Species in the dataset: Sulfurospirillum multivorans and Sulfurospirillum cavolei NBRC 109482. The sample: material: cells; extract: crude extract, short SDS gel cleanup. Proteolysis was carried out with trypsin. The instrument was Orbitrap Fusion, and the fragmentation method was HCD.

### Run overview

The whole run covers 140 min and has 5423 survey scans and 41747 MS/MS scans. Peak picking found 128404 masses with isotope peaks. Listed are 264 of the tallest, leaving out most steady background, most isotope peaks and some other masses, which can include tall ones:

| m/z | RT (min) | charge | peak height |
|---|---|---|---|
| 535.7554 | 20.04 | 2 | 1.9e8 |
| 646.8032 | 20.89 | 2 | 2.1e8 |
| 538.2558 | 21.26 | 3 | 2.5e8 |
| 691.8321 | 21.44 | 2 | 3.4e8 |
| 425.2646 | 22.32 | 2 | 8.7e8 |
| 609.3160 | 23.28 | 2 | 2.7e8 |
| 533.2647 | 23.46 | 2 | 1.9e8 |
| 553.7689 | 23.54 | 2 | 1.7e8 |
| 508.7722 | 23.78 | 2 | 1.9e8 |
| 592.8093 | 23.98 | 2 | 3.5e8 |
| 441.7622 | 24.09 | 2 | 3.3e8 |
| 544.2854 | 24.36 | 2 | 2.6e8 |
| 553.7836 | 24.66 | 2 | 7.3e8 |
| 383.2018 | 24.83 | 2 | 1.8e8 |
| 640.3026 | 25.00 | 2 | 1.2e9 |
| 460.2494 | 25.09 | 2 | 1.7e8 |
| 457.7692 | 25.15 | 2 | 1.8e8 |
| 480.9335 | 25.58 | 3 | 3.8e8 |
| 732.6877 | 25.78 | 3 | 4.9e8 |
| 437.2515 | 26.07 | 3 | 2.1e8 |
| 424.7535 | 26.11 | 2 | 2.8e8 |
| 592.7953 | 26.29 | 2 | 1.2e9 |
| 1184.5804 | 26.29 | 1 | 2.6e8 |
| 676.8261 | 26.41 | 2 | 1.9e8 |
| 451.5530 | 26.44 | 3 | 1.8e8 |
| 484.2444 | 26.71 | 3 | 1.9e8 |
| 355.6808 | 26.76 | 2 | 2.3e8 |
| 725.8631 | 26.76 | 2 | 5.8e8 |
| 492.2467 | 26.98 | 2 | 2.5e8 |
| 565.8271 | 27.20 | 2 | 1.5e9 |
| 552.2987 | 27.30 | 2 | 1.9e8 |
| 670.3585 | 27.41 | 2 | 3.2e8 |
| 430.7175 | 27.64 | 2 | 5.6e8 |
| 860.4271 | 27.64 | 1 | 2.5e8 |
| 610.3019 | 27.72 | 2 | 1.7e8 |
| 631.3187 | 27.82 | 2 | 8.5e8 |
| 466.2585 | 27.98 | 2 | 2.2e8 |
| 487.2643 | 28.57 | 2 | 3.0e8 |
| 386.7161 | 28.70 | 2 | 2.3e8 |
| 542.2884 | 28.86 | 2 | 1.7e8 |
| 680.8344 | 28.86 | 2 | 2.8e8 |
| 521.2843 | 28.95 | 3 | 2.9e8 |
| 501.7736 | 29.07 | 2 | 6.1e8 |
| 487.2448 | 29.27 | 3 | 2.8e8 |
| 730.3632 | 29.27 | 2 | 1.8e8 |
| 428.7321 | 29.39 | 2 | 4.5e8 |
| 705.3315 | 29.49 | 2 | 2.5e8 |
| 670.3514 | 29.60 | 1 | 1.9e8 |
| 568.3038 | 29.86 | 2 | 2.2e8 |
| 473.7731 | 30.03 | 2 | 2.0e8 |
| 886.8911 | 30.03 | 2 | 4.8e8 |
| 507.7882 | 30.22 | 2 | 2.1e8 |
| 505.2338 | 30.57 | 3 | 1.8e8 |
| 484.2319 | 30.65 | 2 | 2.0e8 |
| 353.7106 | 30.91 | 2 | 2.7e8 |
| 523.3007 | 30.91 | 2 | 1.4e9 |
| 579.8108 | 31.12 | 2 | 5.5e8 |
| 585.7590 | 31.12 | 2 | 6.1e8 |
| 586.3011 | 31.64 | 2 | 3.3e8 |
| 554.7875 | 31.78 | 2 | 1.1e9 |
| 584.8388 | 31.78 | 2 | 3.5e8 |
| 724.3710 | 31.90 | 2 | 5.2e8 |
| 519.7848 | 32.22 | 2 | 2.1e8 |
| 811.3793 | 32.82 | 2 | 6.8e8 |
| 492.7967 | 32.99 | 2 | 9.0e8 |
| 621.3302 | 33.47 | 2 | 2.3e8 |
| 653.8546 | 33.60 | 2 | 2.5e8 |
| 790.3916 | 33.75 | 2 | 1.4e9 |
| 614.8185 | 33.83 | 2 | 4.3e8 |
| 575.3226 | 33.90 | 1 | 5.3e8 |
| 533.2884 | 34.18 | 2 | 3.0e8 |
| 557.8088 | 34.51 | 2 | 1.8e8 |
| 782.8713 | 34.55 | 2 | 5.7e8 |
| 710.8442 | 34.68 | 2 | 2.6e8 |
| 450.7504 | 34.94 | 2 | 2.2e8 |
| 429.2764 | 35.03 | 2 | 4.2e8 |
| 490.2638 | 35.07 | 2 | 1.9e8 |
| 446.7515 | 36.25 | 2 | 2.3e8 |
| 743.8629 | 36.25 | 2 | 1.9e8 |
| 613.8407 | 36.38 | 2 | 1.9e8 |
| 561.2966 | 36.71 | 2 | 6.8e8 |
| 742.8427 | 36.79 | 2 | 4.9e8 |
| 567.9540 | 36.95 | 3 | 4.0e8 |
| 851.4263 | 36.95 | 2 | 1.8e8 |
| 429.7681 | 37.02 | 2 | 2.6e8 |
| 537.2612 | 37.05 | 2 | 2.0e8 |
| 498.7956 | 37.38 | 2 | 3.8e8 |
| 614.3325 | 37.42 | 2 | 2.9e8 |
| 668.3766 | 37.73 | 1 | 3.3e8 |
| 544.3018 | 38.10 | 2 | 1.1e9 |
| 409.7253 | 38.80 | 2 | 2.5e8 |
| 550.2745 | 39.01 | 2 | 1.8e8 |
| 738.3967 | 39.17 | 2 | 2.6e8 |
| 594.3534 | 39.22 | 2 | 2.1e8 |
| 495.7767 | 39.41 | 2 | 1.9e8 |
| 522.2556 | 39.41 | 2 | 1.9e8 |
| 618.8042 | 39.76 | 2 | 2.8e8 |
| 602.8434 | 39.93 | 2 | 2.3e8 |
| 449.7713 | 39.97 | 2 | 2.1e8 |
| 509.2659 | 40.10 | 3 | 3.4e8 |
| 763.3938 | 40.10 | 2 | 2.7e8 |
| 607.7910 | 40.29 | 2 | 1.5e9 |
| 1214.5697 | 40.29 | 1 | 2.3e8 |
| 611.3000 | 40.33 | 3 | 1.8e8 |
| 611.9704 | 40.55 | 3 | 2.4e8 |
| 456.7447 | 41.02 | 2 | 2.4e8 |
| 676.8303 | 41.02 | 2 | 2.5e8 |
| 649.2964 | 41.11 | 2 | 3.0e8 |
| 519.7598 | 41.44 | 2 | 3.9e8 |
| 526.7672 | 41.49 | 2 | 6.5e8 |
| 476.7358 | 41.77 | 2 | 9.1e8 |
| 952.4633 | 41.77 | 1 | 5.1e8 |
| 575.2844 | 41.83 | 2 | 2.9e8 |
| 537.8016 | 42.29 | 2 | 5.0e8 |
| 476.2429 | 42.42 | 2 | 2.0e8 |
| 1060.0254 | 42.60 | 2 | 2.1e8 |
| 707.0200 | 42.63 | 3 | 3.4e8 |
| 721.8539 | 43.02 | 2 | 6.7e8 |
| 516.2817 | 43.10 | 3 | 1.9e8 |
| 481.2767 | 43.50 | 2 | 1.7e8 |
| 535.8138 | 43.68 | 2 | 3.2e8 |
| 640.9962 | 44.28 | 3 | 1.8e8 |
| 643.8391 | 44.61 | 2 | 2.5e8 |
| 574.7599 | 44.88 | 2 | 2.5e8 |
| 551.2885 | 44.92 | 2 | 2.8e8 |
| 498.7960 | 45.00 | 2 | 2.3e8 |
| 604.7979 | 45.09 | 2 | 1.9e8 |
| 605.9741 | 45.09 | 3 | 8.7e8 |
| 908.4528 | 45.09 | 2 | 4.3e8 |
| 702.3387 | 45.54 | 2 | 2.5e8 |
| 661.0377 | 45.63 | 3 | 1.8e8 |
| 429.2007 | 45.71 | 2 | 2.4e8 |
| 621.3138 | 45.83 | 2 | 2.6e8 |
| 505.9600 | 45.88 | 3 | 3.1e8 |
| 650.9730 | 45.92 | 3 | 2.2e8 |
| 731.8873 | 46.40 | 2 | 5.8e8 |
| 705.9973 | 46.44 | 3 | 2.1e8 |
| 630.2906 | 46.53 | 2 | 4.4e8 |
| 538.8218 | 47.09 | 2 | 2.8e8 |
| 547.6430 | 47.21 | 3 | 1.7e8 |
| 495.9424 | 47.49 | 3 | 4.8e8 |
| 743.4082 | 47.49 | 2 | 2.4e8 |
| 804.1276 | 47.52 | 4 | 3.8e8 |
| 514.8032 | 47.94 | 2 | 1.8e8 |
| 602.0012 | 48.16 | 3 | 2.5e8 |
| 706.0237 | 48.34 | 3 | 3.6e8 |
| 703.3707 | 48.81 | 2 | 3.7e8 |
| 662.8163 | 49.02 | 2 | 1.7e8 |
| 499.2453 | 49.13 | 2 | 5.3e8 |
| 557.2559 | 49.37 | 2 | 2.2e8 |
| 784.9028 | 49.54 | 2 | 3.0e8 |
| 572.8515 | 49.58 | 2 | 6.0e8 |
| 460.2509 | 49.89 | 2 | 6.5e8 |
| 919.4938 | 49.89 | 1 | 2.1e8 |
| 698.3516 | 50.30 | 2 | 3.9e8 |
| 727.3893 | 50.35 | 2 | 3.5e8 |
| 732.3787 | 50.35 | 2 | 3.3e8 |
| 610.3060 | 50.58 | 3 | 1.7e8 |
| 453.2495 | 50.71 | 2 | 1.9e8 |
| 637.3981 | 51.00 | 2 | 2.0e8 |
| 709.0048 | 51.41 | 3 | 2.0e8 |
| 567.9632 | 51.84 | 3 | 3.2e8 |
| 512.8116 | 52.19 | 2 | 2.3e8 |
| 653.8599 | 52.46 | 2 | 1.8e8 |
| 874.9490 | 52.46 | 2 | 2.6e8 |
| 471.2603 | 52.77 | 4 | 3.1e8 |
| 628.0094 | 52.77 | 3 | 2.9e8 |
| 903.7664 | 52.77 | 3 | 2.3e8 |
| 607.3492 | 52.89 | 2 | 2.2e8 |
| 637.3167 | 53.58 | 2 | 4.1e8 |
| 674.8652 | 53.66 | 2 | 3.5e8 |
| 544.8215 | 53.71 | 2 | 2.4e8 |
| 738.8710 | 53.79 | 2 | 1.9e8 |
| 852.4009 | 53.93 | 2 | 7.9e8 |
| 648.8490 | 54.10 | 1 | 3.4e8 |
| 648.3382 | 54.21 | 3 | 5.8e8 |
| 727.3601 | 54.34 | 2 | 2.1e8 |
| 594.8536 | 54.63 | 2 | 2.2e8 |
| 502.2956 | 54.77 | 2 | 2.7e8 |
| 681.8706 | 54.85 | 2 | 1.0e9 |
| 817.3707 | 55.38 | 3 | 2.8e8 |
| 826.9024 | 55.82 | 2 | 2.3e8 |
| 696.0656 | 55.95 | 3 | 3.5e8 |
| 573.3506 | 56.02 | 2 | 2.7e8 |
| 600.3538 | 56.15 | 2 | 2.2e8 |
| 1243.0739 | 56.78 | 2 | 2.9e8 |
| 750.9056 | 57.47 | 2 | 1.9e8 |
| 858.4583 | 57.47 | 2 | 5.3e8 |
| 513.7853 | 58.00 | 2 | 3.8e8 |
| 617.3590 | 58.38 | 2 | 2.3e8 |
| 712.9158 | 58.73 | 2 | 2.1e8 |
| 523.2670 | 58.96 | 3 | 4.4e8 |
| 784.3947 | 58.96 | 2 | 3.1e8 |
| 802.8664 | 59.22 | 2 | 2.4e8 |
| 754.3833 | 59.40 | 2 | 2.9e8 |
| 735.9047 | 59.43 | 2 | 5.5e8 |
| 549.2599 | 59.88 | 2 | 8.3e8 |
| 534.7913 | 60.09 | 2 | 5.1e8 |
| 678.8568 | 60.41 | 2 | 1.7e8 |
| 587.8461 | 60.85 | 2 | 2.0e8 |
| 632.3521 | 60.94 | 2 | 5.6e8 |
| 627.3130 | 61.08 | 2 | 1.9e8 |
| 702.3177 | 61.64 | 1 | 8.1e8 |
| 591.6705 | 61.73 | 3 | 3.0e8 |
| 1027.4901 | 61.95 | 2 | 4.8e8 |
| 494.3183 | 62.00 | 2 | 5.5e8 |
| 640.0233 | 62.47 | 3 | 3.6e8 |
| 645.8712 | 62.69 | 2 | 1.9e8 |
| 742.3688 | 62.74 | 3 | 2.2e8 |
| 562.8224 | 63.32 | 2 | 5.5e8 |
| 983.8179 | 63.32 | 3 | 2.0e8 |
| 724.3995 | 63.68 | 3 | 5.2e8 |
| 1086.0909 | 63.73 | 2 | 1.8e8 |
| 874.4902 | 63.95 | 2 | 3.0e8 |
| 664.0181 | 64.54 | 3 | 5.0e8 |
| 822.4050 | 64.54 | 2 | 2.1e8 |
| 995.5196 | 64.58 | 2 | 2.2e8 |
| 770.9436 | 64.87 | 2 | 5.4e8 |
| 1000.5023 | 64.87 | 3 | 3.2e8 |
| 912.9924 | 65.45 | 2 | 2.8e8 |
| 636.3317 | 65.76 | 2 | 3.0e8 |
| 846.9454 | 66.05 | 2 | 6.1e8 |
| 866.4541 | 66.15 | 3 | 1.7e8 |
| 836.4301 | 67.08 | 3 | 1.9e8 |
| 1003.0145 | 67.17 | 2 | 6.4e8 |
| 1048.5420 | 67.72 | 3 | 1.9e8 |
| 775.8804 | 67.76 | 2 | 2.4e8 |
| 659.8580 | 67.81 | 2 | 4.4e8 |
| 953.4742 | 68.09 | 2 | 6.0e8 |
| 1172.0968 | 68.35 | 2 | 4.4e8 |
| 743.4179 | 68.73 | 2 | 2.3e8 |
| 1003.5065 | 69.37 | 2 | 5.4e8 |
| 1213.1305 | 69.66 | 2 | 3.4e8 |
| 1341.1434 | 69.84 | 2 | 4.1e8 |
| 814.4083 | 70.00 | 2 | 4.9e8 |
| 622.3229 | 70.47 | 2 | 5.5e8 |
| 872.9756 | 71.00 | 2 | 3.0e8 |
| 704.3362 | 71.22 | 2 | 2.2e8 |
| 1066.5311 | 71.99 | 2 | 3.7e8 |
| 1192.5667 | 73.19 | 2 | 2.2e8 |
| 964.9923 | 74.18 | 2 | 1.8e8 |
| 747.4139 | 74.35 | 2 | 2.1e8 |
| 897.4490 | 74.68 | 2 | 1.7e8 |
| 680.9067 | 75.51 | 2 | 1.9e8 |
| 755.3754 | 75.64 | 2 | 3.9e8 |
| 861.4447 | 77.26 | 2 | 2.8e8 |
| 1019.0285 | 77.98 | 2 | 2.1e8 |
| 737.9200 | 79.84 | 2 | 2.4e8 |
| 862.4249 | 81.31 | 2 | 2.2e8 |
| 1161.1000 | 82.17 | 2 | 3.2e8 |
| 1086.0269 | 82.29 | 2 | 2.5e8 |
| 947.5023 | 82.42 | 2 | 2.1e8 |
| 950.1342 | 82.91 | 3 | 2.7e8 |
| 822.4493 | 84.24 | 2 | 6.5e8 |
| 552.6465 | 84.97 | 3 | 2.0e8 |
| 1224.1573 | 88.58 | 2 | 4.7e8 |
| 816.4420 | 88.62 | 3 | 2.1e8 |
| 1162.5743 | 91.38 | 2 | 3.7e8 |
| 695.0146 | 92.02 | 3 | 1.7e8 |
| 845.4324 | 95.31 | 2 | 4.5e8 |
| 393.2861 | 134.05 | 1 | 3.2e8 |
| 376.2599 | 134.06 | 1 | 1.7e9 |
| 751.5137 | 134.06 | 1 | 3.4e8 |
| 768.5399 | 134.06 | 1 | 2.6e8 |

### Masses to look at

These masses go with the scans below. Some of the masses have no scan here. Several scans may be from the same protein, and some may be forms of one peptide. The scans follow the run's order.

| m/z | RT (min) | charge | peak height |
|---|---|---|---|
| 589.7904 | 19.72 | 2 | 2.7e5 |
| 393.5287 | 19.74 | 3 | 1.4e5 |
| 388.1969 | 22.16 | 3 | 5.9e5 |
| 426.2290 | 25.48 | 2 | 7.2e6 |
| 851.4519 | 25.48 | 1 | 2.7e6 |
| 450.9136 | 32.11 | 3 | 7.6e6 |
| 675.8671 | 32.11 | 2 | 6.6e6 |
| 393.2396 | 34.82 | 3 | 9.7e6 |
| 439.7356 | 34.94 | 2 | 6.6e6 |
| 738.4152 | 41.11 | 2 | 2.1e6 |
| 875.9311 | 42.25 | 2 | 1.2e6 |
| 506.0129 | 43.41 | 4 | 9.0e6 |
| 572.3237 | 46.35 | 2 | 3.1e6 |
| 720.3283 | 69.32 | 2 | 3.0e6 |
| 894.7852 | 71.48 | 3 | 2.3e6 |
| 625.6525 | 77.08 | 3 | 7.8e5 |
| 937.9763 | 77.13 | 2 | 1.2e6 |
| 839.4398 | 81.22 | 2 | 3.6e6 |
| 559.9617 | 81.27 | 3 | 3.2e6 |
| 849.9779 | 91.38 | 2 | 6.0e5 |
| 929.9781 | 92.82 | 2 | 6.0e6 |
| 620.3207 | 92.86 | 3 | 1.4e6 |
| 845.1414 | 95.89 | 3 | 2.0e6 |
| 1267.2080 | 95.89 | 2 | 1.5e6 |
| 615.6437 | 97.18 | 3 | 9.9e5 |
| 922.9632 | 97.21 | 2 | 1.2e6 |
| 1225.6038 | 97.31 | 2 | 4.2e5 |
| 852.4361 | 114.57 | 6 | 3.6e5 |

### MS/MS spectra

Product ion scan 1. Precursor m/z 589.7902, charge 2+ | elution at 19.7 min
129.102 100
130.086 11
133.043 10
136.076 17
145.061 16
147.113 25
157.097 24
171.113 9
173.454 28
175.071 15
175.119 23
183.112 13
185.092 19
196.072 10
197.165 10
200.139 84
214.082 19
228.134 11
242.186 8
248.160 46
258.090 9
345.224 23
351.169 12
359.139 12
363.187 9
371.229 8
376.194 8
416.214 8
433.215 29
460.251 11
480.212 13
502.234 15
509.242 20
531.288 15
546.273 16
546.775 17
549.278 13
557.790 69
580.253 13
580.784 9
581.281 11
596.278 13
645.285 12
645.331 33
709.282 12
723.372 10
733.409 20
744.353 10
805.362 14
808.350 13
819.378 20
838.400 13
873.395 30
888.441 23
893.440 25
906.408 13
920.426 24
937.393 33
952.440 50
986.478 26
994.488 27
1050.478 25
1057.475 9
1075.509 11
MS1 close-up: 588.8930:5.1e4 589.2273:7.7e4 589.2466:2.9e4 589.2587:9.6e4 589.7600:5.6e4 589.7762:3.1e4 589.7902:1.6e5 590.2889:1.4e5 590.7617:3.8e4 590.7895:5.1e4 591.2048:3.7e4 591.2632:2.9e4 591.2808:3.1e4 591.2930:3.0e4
Peak assignments: {"129.102": "y1-H2O", "130.086": "y1-NH3", "147.113": "y1", "242.186": "b2", "351.169": "y3", "371.229": "b3", "416.214": "y4-CH4SO", "480.212": "y4", "557.790": "prec-CH4SO++", "580.784": "prec-H2O++", "581.281": "prec-NH3++", "645.285": "y6-CH4SO", "709.282": "y6", "744.353": "y7-CH4SO", "808.350": "y7", "873.395": "y8-CH4SO", "937.393": "y8", "986.478": "y9-CH4SO", "1050.478": "y9"}
Rank 1: KLEVNDEGM(ox)K (confidence 90%)
Protein: RNA-bindining protein (SMUL_0814, A0AA86AM12)

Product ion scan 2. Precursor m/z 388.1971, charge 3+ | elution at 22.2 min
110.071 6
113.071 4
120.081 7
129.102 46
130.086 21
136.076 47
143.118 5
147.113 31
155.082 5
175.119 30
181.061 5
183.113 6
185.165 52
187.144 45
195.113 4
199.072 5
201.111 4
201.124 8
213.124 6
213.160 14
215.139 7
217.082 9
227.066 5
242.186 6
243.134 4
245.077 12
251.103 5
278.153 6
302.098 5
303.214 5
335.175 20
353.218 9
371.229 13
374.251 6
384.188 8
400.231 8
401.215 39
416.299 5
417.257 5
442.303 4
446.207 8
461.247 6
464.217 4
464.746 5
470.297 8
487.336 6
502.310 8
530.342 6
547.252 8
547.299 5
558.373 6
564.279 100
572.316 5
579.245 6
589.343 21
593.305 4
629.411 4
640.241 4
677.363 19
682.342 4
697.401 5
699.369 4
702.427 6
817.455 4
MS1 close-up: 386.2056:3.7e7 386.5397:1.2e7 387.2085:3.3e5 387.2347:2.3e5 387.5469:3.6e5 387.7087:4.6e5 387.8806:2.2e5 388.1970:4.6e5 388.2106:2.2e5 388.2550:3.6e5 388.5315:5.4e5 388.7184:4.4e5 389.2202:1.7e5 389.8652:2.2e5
Compared with scan 1, the neutral mass is about 16.00 Da lighter. Recurring here: that scan's b2, b3 and y1. Moved by the same mass: scan 1's y3 to 335.175, y4 to 464.217.
Peak assignments: {"129.102": "y1-H2O", "130.086": "y1-NH3", "147.113": "y1", "242.186": "b2", "278.153": "y2", "335.175": "y3", "353.218": "b3-H2O", "371.229": "b3", "442.303": "a4", "446.207": "y4-H2O", "464.217": "y4", "470.297": "b4", "579.245": "y5", "682.342": "b6-NH3", "699.369": "b6"}
Rank 1: KLEVNDEGMK (confidence 99%)
Protein: RNA-bindining protein (SMUL_0814, A0AA86AM12)
Likely interfering peptide: EKDYAAALKR/3 at m/z 388.88, with y1 175.119, y2 303.214, y3 416.299, y4 487.336, y5 558.373, y6 629.411

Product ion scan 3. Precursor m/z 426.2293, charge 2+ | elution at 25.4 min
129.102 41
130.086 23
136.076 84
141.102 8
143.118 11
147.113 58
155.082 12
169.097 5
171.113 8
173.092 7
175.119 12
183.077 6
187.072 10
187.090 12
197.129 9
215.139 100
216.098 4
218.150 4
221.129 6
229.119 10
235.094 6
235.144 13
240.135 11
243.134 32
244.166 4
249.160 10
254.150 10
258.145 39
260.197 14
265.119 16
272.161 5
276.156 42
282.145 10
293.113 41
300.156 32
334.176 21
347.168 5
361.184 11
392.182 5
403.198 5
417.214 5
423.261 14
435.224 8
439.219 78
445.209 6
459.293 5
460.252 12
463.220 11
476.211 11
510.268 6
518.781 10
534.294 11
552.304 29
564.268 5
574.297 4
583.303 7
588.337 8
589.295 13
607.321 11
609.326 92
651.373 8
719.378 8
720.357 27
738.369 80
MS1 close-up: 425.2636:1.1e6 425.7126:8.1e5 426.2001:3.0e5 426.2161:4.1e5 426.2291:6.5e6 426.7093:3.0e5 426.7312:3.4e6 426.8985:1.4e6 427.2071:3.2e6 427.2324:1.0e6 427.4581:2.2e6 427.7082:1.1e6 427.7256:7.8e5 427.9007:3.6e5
Peak assignments: {"129.102": "y1-H2O", "130.086": "y1-NH3", "136.076": "Y immonium", "147.113": "y1", "173.092": "a2", "183.077": "b2-H2O", "260.197": "y2", "272.161": "a3", "282.145": "b3-H2O", "300.156": "b3", "392.182": "int. VEY", "423.261": "y3", "463.220": "int. AVEY", "534.294": "y4-H2O", "552.304": "y4", "651.373": "y5"}
Rank 1: EAVEYIK (confidence 95%); IEGIYEK (confidence 5%)
Protein: Selenocysteine binding receptor (SMUL_2905, A0AA86AQZ5)

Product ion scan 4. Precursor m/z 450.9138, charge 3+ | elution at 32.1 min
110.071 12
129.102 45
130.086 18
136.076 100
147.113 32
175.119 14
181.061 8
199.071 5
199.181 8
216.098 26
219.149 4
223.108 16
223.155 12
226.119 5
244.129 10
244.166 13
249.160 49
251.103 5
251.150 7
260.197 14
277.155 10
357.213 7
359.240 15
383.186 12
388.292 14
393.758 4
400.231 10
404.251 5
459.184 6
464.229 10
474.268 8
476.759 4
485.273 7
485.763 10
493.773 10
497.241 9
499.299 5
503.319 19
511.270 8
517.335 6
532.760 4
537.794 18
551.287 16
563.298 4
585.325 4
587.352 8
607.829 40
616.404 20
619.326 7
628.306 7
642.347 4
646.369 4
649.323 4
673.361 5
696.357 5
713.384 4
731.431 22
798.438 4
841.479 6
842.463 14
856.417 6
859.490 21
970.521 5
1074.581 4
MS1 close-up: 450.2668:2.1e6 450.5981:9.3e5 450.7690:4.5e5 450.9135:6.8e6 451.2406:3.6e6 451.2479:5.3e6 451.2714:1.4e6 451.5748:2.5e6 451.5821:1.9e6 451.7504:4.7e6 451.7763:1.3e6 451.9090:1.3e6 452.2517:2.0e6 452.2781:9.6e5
Peak assignments: {"129.102": "y1-H2O", "130.086": "y1-NH3", "136.076": "Y immonium", "147.113": "y1", "216.098": "int. SQ", "223.108": "int. YS-CO", "244.129": "int. DK", "249.160": "a2", "251.103": "int. YS", "260.197": "y2", "277.155": "b2", "357.213": "y6-H2O++", "388.292": "y3", "459.184": "int. SQQD", "485.273": "y8-H2O++", "485.763": "y8-NH3++", "503.319": "y4", "537.794": "y9++", "616.404": "y5", "619.326": "y10++", "731.431": "y6", "841.479": "y7-H2O", "842.463": "y7-NH3", "859.490": "y7", "970.521": "y8-NH3", "1074.581": "y9"}
Rank 1: LYSQQDIDKIK (confidence 99%)
Protein: Heat shock protein HspR (hspR, A0AA86DYH5)

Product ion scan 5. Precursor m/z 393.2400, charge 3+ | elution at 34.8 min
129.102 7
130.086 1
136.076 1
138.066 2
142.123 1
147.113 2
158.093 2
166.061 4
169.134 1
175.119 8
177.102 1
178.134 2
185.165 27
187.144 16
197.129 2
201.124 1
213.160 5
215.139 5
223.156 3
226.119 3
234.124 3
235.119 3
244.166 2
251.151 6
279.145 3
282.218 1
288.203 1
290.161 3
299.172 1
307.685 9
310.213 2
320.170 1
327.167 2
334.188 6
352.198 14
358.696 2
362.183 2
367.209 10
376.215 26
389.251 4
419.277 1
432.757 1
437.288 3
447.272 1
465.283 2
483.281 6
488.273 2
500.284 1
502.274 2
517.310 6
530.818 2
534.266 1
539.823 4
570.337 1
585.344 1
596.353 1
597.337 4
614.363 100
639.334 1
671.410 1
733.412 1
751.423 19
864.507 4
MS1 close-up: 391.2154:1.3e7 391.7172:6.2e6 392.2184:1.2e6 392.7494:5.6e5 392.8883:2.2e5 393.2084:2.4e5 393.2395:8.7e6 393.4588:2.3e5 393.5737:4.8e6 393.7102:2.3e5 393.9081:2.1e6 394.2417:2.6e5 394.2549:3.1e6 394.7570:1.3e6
Peak assignments: {"158.093": "y1-NH3", "175.119": "y1", "185.165": "a2", "187.144": "int. LT-CO", "197.129": "int. LT-H2O", "213.160": "b2", "215.139": "int. LT", "223.156": "int. IH-CO", "226.119": "int. PQ", "235.119": "int. HP", "251.151": "int. IH", "288.203": "y2", "299.172": "y5-NH3++", "307.685": "y5++", "327.167": "int. PQT", "334.188": "int. TIH-H2O", "352.198": "int. TIH", "367.209": "y6-H2O++", "376.215": "y6++", "389.251": "y3", "432.757": "y7++", "465.283": "int. LTIH", "483.281": "y8++", "500.284": "y4-NH3", "517.310": "y4", "530.818": "y9-H2O++", "539.823": "y9++", "596.353": "y5-H2O", "597.337": "y5-NH3", "614.363": "y5", "733.412": "y6-H2O", "751.423": "y6", "864.507": "y7"}
Rank 1: VLTIHPQTLR (confidence 99%)
Protein: Heat shock protein HspR (hspR, A0AA86DYH5)

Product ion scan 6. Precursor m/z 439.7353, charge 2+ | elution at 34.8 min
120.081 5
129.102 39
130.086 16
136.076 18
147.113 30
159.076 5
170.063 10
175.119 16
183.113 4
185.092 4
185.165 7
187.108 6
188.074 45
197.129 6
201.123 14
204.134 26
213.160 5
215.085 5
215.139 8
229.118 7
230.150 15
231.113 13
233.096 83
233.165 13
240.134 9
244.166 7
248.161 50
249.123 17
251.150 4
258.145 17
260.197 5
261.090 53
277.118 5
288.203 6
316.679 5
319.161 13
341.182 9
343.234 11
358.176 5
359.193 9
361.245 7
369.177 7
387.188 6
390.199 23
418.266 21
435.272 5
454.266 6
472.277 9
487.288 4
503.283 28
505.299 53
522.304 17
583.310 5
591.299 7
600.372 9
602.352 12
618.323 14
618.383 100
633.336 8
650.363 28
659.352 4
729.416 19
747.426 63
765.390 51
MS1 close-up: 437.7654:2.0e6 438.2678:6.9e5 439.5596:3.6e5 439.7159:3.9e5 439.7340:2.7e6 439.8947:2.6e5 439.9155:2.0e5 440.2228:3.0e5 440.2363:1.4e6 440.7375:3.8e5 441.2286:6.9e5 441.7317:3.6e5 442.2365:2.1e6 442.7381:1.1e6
Peak assignments: {"129.102": "y1-H2O", "130.086": "y1-NH3", "147.113": "y1", "197.129": "int. LT-H2O", "201.123": "y4-NH3++", "215.139": "int. LT", "230.150": "y2-H2O", "233.096": "a2", "240.134": "int. LSG-H2O", "248.161": "y2", "258.145": "int. LSG", "261.090": "b2", "343.234": "y3-H2O", "359.193": "int. SGLT", "361.245": "y3", "387.188": "int. ELSG", "418.266": "y4", "487.288": "y5-H2O", "505.299": "y5", "600.372": "y6-H2O", "618.383": "y6", "729.416": "y7-H2O", "747.426": "y7"}
Rank 1: MELSGLTK (confidence 99%)
Protein: Heat shock protein HspR (hspR, A0AA86DYH5)

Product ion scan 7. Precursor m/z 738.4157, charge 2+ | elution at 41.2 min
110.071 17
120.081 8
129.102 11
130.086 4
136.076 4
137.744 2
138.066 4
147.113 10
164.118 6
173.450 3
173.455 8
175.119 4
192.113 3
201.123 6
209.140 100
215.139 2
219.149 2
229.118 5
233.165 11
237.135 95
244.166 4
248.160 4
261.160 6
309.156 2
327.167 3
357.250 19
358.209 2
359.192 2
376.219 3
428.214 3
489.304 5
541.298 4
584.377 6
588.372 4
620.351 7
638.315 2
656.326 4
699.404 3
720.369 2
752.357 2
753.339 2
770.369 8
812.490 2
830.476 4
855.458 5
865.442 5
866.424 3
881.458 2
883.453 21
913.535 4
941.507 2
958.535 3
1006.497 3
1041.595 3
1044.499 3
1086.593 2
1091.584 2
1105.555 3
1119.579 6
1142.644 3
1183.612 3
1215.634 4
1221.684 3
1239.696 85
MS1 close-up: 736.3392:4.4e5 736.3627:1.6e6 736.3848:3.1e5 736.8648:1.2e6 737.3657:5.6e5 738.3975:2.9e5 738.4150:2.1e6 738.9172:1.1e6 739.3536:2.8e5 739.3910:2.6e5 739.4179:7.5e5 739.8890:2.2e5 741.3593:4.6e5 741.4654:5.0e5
Peak assignments: {"110.071": "H immonium", "129.102": "y1-H2O", "130.086": "y1-NH3", "147.113": "y1", "201.123": "int. LD-CO", "209.140": "a2", "215.139": "int. TL", "229.118": "int. LD", "237.135": "b2", "309.156": "int. PTQ-H2O", "327.167": "int. PTQ", "357.250": "y3", "428.214": "int. PTQT", "541.298": "int. PTQTL", "584.377": "y5", "620.351": "y11++", "656.326": "int. PTQTLD", "699.404": "y6", "812.490": "y7", "913.535": "y8", "1006.497": "b9", "1041.595": "y9", "1091.584": "a10", "1119.579": "b10", "1142.644": "y10", "1221.684": "y11-H2O", "1239.696": "y11"}
Rank 1: HVPTQTLDNIPLK (confidence 99%)
Protein: Selenocysteine binding receptor (SMUL_2905, A0AA86AQZ5)

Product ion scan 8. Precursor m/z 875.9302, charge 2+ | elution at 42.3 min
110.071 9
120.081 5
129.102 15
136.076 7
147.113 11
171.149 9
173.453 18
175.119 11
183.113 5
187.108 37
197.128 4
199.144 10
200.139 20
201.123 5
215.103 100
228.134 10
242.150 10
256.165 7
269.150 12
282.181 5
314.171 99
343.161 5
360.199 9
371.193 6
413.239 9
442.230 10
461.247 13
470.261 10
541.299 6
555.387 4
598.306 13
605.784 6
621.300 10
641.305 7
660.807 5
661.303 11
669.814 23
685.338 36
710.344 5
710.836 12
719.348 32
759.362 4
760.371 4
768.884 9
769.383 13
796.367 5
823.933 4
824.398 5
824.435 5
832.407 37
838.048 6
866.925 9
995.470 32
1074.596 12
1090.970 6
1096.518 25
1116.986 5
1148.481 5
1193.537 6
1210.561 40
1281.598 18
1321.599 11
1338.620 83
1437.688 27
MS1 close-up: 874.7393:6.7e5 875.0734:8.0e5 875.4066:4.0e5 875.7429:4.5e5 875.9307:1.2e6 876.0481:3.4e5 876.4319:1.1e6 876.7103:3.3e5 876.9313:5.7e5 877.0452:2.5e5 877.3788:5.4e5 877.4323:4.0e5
Peak assignments: {"110.071": "H immonium", "120.081": "F immonium", "136.076": "Y immonium", "171.149": "int. VV-CO", "175.119": "y1", "187.108": "a2", "199.144": "int. VV", "215.103": "b2", "228.134": "int. VGA", "256.165": "int. VVG", "314.171": "b3", "360.199": "y3", "413.239": "b4", "461.247": "y4", "470.261": "b5", "541.299": "b6", "598.306": "y5", "605.784": "y10++", "641.305": "y11++", "660.807": "y12-H2O++", "661.303": "y12-NH3++", "669.814": "y12++", "685.338": "y6", "710.344": "y13-H2O++", "710.836": "y13-NH3++", "719.348": "y13++", "760.371": "y14-NH3++", "768.884": "y14++", "769.383": "y14++ isotope", "832.407": "y7", "866.925": "prec-H2O++", "995.470": "y8", "1096.518": "y9", "1193.537": "y10-NH3", "1210.561": "y10", "1281.598": "y11", "1321.599": "y12-NH3", "1338.620": "y12", "1437.688": "y13"}
Rank 1: DVVVGANTYFSHTNAR (confidence 99%)
Protein: Selenocysteine binding receptor (SMUL_2905, A0AA86AQZ5)

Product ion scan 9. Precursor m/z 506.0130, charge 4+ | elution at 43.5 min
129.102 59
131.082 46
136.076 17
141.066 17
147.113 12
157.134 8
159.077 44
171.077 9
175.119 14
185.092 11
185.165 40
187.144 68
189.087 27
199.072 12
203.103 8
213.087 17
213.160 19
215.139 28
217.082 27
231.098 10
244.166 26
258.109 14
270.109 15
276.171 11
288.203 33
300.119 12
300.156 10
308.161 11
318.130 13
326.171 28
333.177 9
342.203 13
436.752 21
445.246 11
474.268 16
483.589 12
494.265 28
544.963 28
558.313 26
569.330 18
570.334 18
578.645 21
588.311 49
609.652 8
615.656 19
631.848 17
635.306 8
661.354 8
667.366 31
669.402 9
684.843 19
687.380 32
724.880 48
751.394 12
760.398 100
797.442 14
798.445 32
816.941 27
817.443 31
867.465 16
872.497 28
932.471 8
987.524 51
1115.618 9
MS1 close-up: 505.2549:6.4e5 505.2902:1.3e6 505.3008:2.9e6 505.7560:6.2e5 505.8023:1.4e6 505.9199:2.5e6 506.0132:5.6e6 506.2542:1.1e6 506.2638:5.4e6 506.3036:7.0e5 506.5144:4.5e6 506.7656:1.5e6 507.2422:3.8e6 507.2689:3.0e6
Peak assignments: none
Rank 1: unassigned

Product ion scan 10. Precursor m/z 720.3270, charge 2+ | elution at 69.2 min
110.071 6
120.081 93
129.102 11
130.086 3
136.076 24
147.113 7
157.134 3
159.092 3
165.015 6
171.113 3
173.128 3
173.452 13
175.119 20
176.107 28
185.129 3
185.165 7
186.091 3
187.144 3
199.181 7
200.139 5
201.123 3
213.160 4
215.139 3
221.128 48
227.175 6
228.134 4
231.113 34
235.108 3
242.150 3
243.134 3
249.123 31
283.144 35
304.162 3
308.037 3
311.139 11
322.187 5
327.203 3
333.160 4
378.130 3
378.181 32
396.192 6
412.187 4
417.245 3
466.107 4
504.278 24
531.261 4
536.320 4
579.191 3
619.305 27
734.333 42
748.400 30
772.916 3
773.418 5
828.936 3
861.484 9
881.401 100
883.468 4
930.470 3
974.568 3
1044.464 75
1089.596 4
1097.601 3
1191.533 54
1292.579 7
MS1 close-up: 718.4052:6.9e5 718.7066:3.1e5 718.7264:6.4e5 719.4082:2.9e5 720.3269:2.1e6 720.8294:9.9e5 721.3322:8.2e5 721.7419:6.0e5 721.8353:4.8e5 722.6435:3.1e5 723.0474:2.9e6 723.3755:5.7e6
Peak assignments: {"120.081": "F immonium", "136.076": "Y immonium", "173.128": "int. SL-CO", "175.119": "y1", "201.123": "int. SL", "215.139": "int. LE-CO", "221.128": "a2", "231.113": "b2-H2O", "243.134": "int. LE", "249.123": "b2", "283.144": "int. FY-CO", "304.162": "y2", "311.139": "int. FY", "378.130": "int. FDD", "378.181": "b3-H2O", "396.192": "b3", "412.187": "int. TFY", "417.245": "y3", "504.278": "y4", "619.305": "y5", "734.333": "y6", "881.401": "y7", "1044.464": "y8", "1191.533": "y9", "1292.579": "y10"}
Rank 1: FTFYFDDSLER (confidence 99%)
Protein: Ribosome-binding factor A (rbfA, A0AA86DYP6)

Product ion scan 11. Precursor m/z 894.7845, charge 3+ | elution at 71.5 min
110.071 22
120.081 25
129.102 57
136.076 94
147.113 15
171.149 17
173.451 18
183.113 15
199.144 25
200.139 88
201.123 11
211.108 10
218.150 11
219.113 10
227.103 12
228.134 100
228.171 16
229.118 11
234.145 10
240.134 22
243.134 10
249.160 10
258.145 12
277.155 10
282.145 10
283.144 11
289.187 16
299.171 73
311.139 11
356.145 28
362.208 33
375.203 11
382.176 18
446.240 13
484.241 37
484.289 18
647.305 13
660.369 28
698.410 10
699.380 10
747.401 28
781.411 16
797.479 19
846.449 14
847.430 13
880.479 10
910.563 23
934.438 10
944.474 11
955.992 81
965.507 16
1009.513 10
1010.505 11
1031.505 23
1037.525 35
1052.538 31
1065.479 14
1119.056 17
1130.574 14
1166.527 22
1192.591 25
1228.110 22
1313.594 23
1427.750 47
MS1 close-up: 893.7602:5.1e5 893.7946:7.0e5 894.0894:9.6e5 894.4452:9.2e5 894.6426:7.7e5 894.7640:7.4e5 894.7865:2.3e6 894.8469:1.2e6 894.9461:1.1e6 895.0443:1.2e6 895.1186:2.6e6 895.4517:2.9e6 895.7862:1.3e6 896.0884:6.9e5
Peak assignments: {"120.081": "F immonium", "129.102": "y1-H2O", "136.076": "Y immonium", "147.113": "y1", "200.139": "a2", "201.123": "y2-NH3", "211.108": "b2-NH3", "218.150": "y2", "219.113": "int. AF", "227.103": "int. PE", "228.134": "b2", "240.134": "int. EK-H2O", "249.160": "int. YL-CO", "258.145": "int. EK", "277.155": "int. YL", "282.145": "b3-NH3", "283.144": "int. FY-CO", "289.187": "y3", "299.171": "b3", "311.139": "int. FY", "356.145": "int. PEE", "382.176": "int. AFY", "446.240": "b4", "484.241": "int. PEEK", "781.411": "y7", "944.474": "y8", "955.992": "y17++", "1031.505": "y9", "1037.525": "y18++", "1119.056": "y19++", "1130.574": "y10", "1192.591": "y20++", "1228.110": "y21++", "1427.750": "y13"}
Rank 1: NLAFYYPEEKPSLVSYESYLAAK (confidence 99%)
Protein: Selenocysteine binding receptor (SMUL_2905, A0AA86AQZ5)

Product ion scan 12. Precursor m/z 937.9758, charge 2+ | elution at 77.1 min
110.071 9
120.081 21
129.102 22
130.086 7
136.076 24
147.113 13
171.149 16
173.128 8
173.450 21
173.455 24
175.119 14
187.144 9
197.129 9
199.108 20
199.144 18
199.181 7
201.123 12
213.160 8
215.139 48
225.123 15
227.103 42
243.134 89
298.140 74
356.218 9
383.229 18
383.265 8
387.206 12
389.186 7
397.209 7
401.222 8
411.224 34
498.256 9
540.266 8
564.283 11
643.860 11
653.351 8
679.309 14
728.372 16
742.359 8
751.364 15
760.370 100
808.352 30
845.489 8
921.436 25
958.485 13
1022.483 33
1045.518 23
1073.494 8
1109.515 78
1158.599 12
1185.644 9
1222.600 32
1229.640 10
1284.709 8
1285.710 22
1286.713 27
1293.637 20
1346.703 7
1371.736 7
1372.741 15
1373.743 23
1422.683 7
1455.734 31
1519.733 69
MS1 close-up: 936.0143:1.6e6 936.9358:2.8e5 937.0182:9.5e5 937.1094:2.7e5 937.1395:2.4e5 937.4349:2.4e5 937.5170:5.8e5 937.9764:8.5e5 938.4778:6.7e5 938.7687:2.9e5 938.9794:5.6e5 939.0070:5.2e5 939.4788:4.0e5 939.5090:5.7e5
Peak assignments: {"173.128": "int. LS-CO", "175.119": "y1", "199.108": "int. PE-CO", "201.123": "int. LS", "215.139": "a2", "225.123": "b2-H2O", "227.103": "int. PE", "243.134": "b2", "298.140": "int. PEA", "356.218": "b3", "411.224": "int. IPEA", "498.256": "int. PEALS", "564.283": "y4", "653.351": "b6", "679.309": "y5", "728.372": "y13-CH4SO++", "751.364": "y13-H2O++", "760.370": "y13++", "808.352": "y6", "921.436": "y7", "958.485": "y8-CH4SO", "1022.483": "y8", "1045.518": "y9-CH4SO", "1109.515": "y9", "1158.599": "y10-CH4SO", "1222.600": "y10", "1229.640": "y11-CH4SO", "1293.637": "y11", "1422.683": "y12", "1455.734": "y13-CH4SO", "1519.733": "y13"}
Rank 1: ELIPEALSTLEDEM(ox)LR (confidence 99%)
Protein: Ribosome-binding factor A (rbfA, A0AA86DYP6)

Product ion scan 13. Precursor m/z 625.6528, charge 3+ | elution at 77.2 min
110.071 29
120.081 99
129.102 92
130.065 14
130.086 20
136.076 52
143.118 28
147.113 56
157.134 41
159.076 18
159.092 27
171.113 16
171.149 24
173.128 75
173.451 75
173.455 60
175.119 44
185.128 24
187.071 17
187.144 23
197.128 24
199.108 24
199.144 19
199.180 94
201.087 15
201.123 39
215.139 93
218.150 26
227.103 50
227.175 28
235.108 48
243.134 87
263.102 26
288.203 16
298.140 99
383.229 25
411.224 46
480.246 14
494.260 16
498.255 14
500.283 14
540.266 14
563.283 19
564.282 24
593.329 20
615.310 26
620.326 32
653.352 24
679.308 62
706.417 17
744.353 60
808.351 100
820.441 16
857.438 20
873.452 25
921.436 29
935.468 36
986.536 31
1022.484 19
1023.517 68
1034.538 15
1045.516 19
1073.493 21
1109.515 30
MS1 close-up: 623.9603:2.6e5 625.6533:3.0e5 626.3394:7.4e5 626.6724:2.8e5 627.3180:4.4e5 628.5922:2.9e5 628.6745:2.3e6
Same neutral mass as scan 12, at another charge and at about the same time. Shared peaks include that scan's b6, y1, y4, y5, y6, y7, y8 and y9.
Peak assignments: {"175.119": "y1", "215.139": "a2", "243.134": "b2", "288.203": "y2", "298.140": "int. PEA", "411.224": "int. IPEA", "498.255": "int. PEALS", "500.283": "y4-CH4SO", "564.282": "y4", "615.310": "y5-CH4SO", "653.352": "b6", "679.308": "y5", "744.353": "y6-CH4SO", "808.351": "y6", "857.438": "y7-CH4SO", "873.452": "y15++", "921.436": "y7", "1022.484": "y8", "1045.516": "y9-CH4SO", "1109.515": "y9"}
Rank 1: ELIPEALSTLEDEM(ox)LR (confidence 99%)
Protein: Ribosome-binding factor A (rbfA, A0AA86DYP6)

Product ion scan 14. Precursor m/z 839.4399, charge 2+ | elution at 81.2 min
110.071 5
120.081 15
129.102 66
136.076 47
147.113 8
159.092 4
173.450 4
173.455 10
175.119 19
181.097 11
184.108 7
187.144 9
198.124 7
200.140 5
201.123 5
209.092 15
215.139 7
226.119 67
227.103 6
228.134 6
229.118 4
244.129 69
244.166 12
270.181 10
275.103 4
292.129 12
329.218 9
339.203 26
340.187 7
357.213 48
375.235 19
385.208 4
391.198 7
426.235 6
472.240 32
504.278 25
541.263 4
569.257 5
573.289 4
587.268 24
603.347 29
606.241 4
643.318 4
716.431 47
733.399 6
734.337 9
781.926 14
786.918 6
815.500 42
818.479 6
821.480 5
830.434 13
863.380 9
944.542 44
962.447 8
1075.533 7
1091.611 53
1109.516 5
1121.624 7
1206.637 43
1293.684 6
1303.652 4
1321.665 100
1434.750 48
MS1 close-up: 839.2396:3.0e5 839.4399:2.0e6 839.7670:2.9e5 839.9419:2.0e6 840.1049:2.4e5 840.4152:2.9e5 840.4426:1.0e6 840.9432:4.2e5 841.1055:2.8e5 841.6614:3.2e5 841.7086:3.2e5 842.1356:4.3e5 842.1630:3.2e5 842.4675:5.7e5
Peak assignments: {"120.081": "F immonium", "175.119": "y1", "201.123": "int. SL", "226.119": "b2-H2O", "227.103": "b2-NH3", "229.118": "int. ID", "244.129": "b2", "329.218": "a3", "339.203": "b3-H2O", "340.187": "b3-NH3", "357.213": "b3", "375.235": "y3", "472.240": "b4", "504.278": "y4", "569.257": "b5-H2O", "587.268": "b5", "603.347": "y5", "643.318": "b11-H2O++", "716.431": "y6", "734.337": "b6", "781.926": "y13++", "815.500": "y7", "830.434": "prec-H2O++", "863.380": "b7", "944.542": "y8", "962.447": "b8", "1075.533": "b9", "1091.611": "y9", "1206.637": "y10", "1303.652": "b11", "1321.665": "y11", "1434.750": "y12"}
Rank 1: DKIDDFEVLVESLR (confidence 99%)
Protein: Heat shock protein HspR (hspR, A0AA86DYH5)

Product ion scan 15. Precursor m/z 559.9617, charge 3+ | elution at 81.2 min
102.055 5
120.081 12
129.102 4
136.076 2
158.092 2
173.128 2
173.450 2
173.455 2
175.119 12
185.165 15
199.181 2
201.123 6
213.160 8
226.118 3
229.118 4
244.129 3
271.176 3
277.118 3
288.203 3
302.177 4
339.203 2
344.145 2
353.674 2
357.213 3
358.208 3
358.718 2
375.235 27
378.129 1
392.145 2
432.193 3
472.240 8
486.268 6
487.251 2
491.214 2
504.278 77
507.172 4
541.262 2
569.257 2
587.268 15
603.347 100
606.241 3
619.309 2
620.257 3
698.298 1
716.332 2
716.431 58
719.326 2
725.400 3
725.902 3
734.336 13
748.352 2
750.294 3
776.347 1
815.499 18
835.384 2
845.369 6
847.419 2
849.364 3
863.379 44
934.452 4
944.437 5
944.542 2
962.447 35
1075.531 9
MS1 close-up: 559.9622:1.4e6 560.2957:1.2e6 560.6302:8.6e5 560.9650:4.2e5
The same neutral mass as scan 14, at another charge and at about the same time. Recurring here: scan 14's b9, y1, y3, y4, y5, y6, y7 and y8.
Peak assignments: {"102.055": "E immonium", "120.081": "F immonium", "158.092": "y1-NH3", "173.128": "int. SL-CO", "175.119": "y1", "185.165": "int. VL-CO", "201.123": "int. SL", "213.160": "int. VL", "226.118": "b2-H2O", "229.118": "int. ID", "244.129": "b2", "271.176": "y2-NH3", "277.118": "int. FE", "288.203": "y2", "302.177": "y5++", "339.203": "b3-H2O", "344.145": "int. IDD", "357.213": "b3", "358.208": "y3-NH3", "358.718": "y6++", "375.235": "y3", "378.129": "int. DDF", "392.145": "int. DFE", "432.193": "b7++", "472.240": "b4", "486.268": "y4-H2O", "487.251": "y4-NH3", "491.214": "int. IDDF", "504.278": "y4", "507.172": "int. DDFE", "569.257": "b5-H2O", "587.268": "b5", "603.347": "y5", "716.332": "b6-H2O", "716.431": "y6", "734.336": "b6", "815.499": "y7", "835.384": "a7", "845.369": "b7-H2O", "863.379": "b7", "934.452": "a8", "944.437": "b8-H2O", "944.542": "y8", "962.447": "b8", "1075.531": "b9"}
Rank 1: DKIDDFEVLVESLR (confidence 99%)
Protein: Heat shock protein HspR (hspR, A0AA86DYH5)

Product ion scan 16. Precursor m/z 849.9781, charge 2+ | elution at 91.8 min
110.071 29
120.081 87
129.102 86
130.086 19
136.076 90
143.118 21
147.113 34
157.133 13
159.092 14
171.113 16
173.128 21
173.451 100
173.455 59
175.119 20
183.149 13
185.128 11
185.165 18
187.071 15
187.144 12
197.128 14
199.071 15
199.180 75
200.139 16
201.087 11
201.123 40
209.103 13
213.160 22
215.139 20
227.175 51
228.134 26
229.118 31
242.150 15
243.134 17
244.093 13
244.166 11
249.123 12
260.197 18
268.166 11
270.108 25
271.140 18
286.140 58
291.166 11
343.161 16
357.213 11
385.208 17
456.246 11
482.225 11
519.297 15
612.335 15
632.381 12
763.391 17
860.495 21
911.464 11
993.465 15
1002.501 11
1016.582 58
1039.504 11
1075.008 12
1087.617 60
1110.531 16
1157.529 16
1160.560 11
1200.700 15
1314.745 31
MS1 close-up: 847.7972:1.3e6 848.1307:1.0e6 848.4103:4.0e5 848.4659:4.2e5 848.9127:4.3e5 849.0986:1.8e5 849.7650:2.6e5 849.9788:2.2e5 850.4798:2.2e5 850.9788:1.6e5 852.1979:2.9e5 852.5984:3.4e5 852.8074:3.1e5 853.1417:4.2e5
Peak assignments: {"129.102": "y1-H2O", "130.086": "y1-NH3", "147.113": "y1", "201.123": "a2", "228.134": "int. AGV", "229.118": "b2", "242.150": "int. LAG", "260.197": "y2", "271.140": "int. GVN", "286.140": "b3", "343.161": "int. AGVD", "357.213": "a4", "385.208": "b4", "482.225": "b5-NH3", "519.297": "y4", "612.335": "b6", "632.381": "y5", "860.495": "y7", "1016.582": "y9", "1087.617": "y10", "1200.700": "y11", "1314.745": "y12"}
Rank 1: DLGVNLAGVDIIMQLK (confidence 99%)
Protein: Heat shock protein HspR (hspR, A0AA86DYH5)

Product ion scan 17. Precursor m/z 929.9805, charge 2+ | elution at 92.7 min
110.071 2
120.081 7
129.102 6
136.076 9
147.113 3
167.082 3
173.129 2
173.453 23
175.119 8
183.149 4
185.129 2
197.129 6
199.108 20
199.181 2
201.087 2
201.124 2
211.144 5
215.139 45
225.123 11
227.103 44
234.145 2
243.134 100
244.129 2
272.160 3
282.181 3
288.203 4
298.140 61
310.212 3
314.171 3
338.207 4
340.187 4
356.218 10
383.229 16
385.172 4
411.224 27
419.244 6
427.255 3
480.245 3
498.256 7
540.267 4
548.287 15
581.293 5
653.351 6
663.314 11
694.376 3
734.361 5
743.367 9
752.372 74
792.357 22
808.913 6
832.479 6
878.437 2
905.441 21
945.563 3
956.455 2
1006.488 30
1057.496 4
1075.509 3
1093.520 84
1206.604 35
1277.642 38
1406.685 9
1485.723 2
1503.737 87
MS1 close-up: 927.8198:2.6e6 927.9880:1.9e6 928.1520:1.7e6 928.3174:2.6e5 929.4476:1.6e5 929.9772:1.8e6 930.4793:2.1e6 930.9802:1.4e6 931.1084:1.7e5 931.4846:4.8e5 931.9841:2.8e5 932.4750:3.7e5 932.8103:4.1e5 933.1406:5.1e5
Against scan 13, the neutral mass is about 15.99 Da lighter. Recurring here: that scan's b2, b6, y1 and y2. Shifted by that mass: that scan's y4 to 548.287, y5 to 663.314, y6 to 792.357, y7 to 905.441, y8 to 1006.488.
Peak assignments: {"173.129": "int. LS-CO", "175.119": "y1", "183.149": "int. IP-CO", "185.129": "int. AL", "199.108": "int. PE-CO", "201.087": "int. EA", "201.124": "int. LS", "211.144": "int. IP", "215.139": "a2", "225.123": "b2-H2O", "227.103": "int. PE", "243.134": "b2", "272.160": "int. ALS", "288.203": "y2", "298.140": "int. PEA", "314.171": "int. EAL", "338.207": "b3-H2O", "340.187": "int. IPE", "356.218": "b3", "411.224": "int. IPEA", "419.244": "y3", "498.256": "int. PEALS", "548.287": "y4", "653.351": "b6", "663.314": "y5", "743.367": "y13-H2O++", "752.372": "y13++", "792.357": "y6", "808.913": "y14++", "905.441": "y7", "1006.488": "y8", "1075.509": "y9-H2O", "1093.520": "y9", "1206.604": "y10", "1277.642": "y11", "1406.685": "y12", "1485.723": "y13-H2O", "1503.737": "y13"}
Rank 1: ELIPEALSTLEDEMLR (confidence 99%)
Protein: Ribosome-binding factor A (rbfA, A0AA86DYP6)

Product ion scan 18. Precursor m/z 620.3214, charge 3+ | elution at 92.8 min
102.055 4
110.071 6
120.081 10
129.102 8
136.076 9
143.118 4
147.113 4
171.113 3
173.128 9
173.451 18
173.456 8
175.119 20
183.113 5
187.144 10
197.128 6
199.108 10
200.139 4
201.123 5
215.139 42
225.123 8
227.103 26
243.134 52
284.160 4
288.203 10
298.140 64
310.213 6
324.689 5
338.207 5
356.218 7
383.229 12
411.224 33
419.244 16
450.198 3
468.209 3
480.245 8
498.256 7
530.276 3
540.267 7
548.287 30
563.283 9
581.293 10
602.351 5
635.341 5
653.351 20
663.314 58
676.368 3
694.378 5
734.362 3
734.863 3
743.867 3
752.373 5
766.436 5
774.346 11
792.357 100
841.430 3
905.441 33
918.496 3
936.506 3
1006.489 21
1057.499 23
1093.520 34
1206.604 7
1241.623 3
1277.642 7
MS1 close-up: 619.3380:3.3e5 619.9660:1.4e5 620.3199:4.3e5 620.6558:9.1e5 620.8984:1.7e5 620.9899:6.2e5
Same neutral mass as scan 17, in a different charge state and at about the same time. Shared peaks include scan 17's y5, y6, y7, y8, y9, y10, y11 and y13++.
Peak assignments: {"102.055": "a1", "173.128": "int. LS-CO", "175.119": "y1", "183.113": "int. LS-H2O", "199.108": "int. PE-CO", "201.123": "int. LS", "215.139": "a2", "225.123": "b2-H2O", "227.103": "int. PE", "243.134": "b2", "288.203": "y2", "298.140": "int. PEA", "338.207": "b3-H2O", "356.218": "b3", "411.224": "int. IPEA", "419.244": "y3", "498.256": "int. PEALS", "530.276": "y4-H2O", "548.287": "y4", "635.341": "b6-H2O", "653.351": "b6", "663.314": "y5", "752.373": "y13++", "766.436": "b7", "774.346": "y6-H2O", "792.357": "y6", "905.441": "y7", "936.506": "b9-H2O", "1006.489": "y8", "1093.520": "y9", "1206.604": "y10", "1277.642": "y11"}
Rank 1: ELIPEALSTLEDEMLR (confidence 99%)
Protein: Ribosome-binding factor A (rbfA, A0AA86DYP6)

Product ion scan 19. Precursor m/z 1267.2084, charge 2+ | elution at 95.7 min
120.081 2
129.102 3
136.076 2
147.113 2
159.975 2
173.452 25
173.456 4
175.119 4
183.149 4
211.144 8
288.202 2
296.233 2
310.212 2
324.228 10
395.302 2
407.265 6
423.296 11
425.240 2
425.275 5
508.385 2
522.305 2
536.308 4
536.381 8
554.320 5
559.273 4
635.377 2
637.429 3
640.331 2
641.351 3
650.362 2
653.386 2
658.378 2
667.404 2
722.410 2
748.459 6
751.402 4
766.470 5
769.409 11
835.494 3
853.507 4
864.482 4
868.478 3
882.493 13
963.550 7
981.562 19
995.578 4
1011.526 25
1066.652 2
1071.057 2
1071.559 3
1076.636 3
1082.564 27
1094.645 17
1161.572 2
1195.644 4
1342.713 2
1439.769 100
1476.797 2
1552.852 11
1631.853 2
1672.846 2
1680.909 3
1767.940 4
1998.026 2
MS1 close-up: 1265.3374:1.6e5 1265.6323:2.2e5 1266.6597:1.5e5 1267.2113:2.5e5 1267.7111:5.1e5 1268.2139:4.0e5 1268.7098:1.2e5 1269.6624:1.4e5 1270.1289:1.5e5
Peak assignments: {"120.081": "F immonium", "136.076": "Y immonium", "175.119": "y1", "183.149": "int. LP-CO", "211.144": "int. LP", "288.202": "y2", "310.212": "b3", "324.228": "int. LPL", "395.302": "a4", "423.296": "b4", "425.275": "int. PLIT", "508.385": "a5", "522.305": "y4", "536.381": "b5", "554.320": "int. PLITE", "637.429": "b6", "641.351": "int. PLITES", "650.362": "y6", "748.459": "b7-H2O", "766.470": "b7", "835.494": "b8-H2O", "853.507": "b8", "963.550": "b9-H2O", "981.562": "b9", "1011.526": "y9", "1066.652": "a10", "1076.636": "b10-H2O", "1082.564": "y10", "1094.645": "b10", "1195.644": "y11", "1342.713": "y12", "1439.769": "y13", "1552.852": "y14", "1680.909": "y15", "1767.940": "y16", "1998.026": "y18"}
Rank 1: VLPLITESQIPFIAPYTGASFLR (confidence 99%)
Protein: Selenocysteine binding receptor (SMUL_2905, A0AA86AQZ5)

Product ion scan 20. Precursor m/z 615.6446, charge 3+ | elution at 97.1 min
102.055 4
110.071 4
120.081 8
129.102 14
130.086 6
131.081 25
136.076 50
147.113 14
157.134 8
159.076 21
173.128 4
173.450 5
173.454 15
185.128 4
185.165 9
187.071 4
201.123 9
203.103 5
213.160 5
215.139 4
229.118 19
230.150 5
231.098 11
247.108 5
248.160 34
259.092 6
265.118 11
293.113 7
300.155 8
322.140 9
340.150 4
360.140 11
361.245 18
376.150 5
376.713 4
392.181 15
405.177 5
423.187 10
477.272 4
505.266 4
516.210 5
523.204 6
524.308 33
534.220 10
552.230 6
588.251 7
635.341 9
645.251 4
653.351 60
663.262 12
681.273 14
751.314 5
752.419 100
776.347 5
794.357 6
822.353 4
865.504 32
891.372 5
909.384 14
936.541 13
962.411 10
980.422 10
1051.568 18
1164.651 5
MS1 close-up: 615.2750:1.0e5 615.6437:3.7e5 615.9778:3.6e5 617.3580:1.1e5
Peak assignments: {"102.055": "E immonium", "129.102": "y1-H2O", "130.086": "y1-NH3", "131.081": "a2", "136.076": "Y immonium", "147.113": "y1", "157.134": "int. AL-CO", "159.076": "b2", "185.128": "int. AL", "185.165": "int. LV-CO", "187.071": "int. DA", "201.123": "int. LD-CO", "203.103": "int. TE-CO", "213.160": "int. LV", "215.139": "int. LT", "229.118": "int. LD", "230.150": "y2-H2O", "231.098": "int. TE", "247.108": "int. YT-H2O", "248.160": "y2", "259.092": "int. EE", "265.118": "int. YT", "293.113": "int. EY", "300.155": "int. LDA", "322.140": "b3", "360.140": "int. TEE", "361.245": "y3", "376.713": "y6++", "392.181": "int. VEY", "405.177": "b4-H2O", "423.187": "b4", "505.266": "int. LVEY", "523.204": "int. YTEE", "524.308": "y4", "534.220": "b5-H2O", "552.230": "b5", "635.341": "y5-H2O", "653.351": "y5", "663.262": "b6-H2O", "681.273": "b6", "752.419": "y6", "776.347": "b7-H2O", "794.357": "b7", "865.504": "y7", "891.372": "b8-H2O", "909.384": "b8", "936.541": "y8", "962.411": "b9-H2O", "980.422": "b9", "1051.568": "y9", "1164.651": "y10"}
Rank 1: SAYTEELDALVEYLTK (confidence 99%)
Protein: Selenocysteine binding receptor (SMUL_2905, A0AA86AQZ5)

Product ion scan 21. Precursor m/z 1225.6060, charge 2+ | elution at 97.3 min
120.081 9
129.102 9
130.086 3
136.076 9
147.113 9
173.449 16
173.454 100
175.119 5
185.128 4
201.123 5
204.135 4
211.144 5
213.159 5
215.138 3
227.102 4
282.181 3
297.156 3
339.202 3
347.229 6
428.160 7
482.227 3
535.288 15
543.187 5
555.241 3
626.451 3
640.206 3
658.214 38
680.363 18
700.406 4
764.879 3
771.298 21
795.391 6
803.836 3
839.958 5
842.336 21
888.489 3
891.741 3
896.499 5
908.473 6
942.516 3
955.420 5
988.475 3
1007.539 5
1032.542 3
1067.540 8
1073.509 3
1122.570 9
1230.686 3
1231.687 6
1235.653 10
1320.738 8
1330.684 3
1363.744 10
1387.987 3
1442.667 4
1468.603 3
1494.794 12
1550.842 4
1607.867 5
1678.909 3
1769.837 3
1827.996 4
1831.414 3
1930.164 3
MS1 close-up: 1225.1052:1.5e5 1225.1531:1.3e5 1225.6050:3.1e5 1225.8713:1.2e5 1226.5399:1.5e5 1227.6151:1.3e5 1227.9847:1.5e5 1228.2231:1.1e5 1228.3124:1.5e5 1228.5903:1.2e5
Peak assignments: none
Rank 1: none found

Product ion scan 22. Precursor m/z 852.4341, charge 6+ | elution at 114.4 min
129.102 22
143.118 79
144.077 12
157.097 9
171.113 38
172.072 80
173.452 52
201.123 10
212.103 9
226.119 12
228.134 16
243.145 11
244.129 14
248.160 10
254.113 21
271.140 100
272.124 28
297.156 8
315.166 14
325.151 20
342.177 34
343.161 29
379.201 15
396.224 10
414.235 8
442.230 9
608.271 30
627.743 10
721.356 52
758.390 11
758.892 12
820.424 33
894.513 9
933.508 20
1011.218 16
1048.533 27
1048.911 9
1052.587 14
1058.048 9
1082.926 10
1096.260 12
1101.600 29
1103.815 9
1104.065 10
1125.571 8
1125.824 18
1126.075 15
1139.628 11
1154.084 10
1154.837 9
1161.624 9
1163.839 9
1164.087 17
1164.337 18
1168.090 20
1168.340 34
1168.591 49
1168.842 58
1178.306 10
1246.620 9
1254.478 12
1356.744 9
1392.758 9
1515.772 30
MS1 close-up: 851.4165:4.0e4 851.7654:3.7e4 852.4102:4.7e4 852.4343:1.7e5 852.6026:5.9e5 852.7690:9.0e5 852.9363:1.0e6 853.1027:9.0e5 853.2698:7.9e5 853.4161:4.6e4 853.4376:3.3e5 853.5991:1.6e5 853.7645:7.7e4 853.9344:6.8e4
Peak assignments: none
Rank 1: not identified

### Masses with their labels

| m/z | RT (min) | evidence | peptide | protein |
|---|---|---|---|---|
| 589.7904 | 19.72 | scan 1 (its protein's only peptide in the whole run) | KLEVNDEGM(ox)K | RNA-bindining protein (A0AA86AM12) (rests on one peptide) |
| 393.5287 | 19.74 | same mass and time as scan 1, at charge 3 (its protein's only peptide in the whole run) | KLEVNDEGM(ox)K | RNA-bindining protein (A0AA86AM12) (rests on one peptide) |
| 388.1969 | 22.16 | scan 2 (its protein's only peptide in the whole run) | KLEVNDEGMK | RNA-bindining protein (A0AA86AM12) (rests on one peptide) |
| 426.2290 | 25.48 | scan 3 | EAVEYIK | Selenocysteine binding receptor (A0AA86AQZ5) |
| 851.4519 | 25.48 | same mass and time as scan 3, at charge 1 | EAVEYIK | Selenocysteine binding receptor (A0AA86AQZ5) |
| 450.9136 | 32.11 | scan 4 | LYSQQDIDKIK | hspR |
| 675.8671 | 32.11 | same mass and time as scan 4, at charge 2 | LYSQQDIDKIK | hspR |
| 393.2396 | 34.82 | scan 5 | VLTIHPQTLR | hspR |
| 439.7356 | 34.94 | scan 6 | MELSGLTK | hspR |
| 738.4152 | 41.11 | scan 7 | HVPTQTLDNIPLK | Selenocysteine binding receptor (A0AA86AQZ5) |
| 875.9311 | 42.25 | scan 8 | DVVVGANTYFSHTNAR | Selenocysteine binding receptor (A0AA86AQZ5) |
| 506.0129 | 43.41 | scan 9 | unassigned | - |
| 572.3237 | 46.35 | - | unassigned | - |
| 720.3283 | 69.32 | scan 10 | FTFYFDDSLER | rbfA |
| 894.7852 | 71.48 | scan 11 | NLAFYYPEEKPSLVSYESYLAAK | Selenocysteine binding receptor (A0AA86AQZ5) |
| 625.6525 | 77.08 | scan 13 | ELIPEALSTLEDEM(ox)LR | rbfA |
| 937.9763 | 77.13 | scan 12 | ELIPEALSTLEDEM(ox)LR | rbfA |
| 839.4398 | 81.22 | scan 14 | DKIDDFEVLVESLR | hspR |
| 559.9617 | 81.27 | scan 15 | DKIDDFEVLVESLR | hspR |
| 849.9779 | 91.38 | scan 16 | DLGVNLAGVDIIMQLK | hspR |
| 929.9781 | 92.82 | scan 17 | ELIPEALSTLEDEMLR | rbfA |
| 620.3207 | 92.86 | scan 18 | ELIPEALSTLEDEMLR | rbfA |
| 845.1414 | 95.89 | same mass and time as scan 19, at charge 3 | VLPLITESQIPFIAPYTGASFLR | Selenocysteine binding receptor (A0AA86AQZ5) |
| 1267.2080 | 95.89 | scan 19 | VLPLITESQIPFIAPYTGASFLR | Selenocysteine binding receptor (A0AA86AQZ5) |
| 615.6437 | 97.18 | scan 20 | SAYTEELDALVEYLTK | Selenocysteine binding receptor (A0AA86AQZ5) |
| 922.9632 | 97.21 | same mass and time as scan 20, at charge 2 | SAYTEELDALVEYLTK | Selenocysteine binding receptor (A0AA86AQZ5) |
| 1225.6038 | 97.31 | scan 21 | unassigned | - |
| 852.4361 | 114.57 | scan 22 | unassigned | - |

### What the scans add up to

- Scans 3, 7, 8, 11, 19 and 20: 6 peptides of Selenocysteine binding receptor (SMUL_2905, A0AA86AQZ5). These scans cover residues 53-68, 118-140, 152-167, 294-323 and 347-359 of its 387 residues.
- Scans 4, 5, 6, 14, 15 and 16: 5 peptides of Heat shock protein HspR (hspR, A0AA86DYH5). These scans cover residues 18-27, 46-56 and 64-101 of its 124 residues.
- Scans 10, 12, 13, 17 and 18: 2 peptides of Ribosome-binding factor A (rbfA, A0AA86DYP6). These scans cover residues 17-32 and 92-102 of its 125 residues.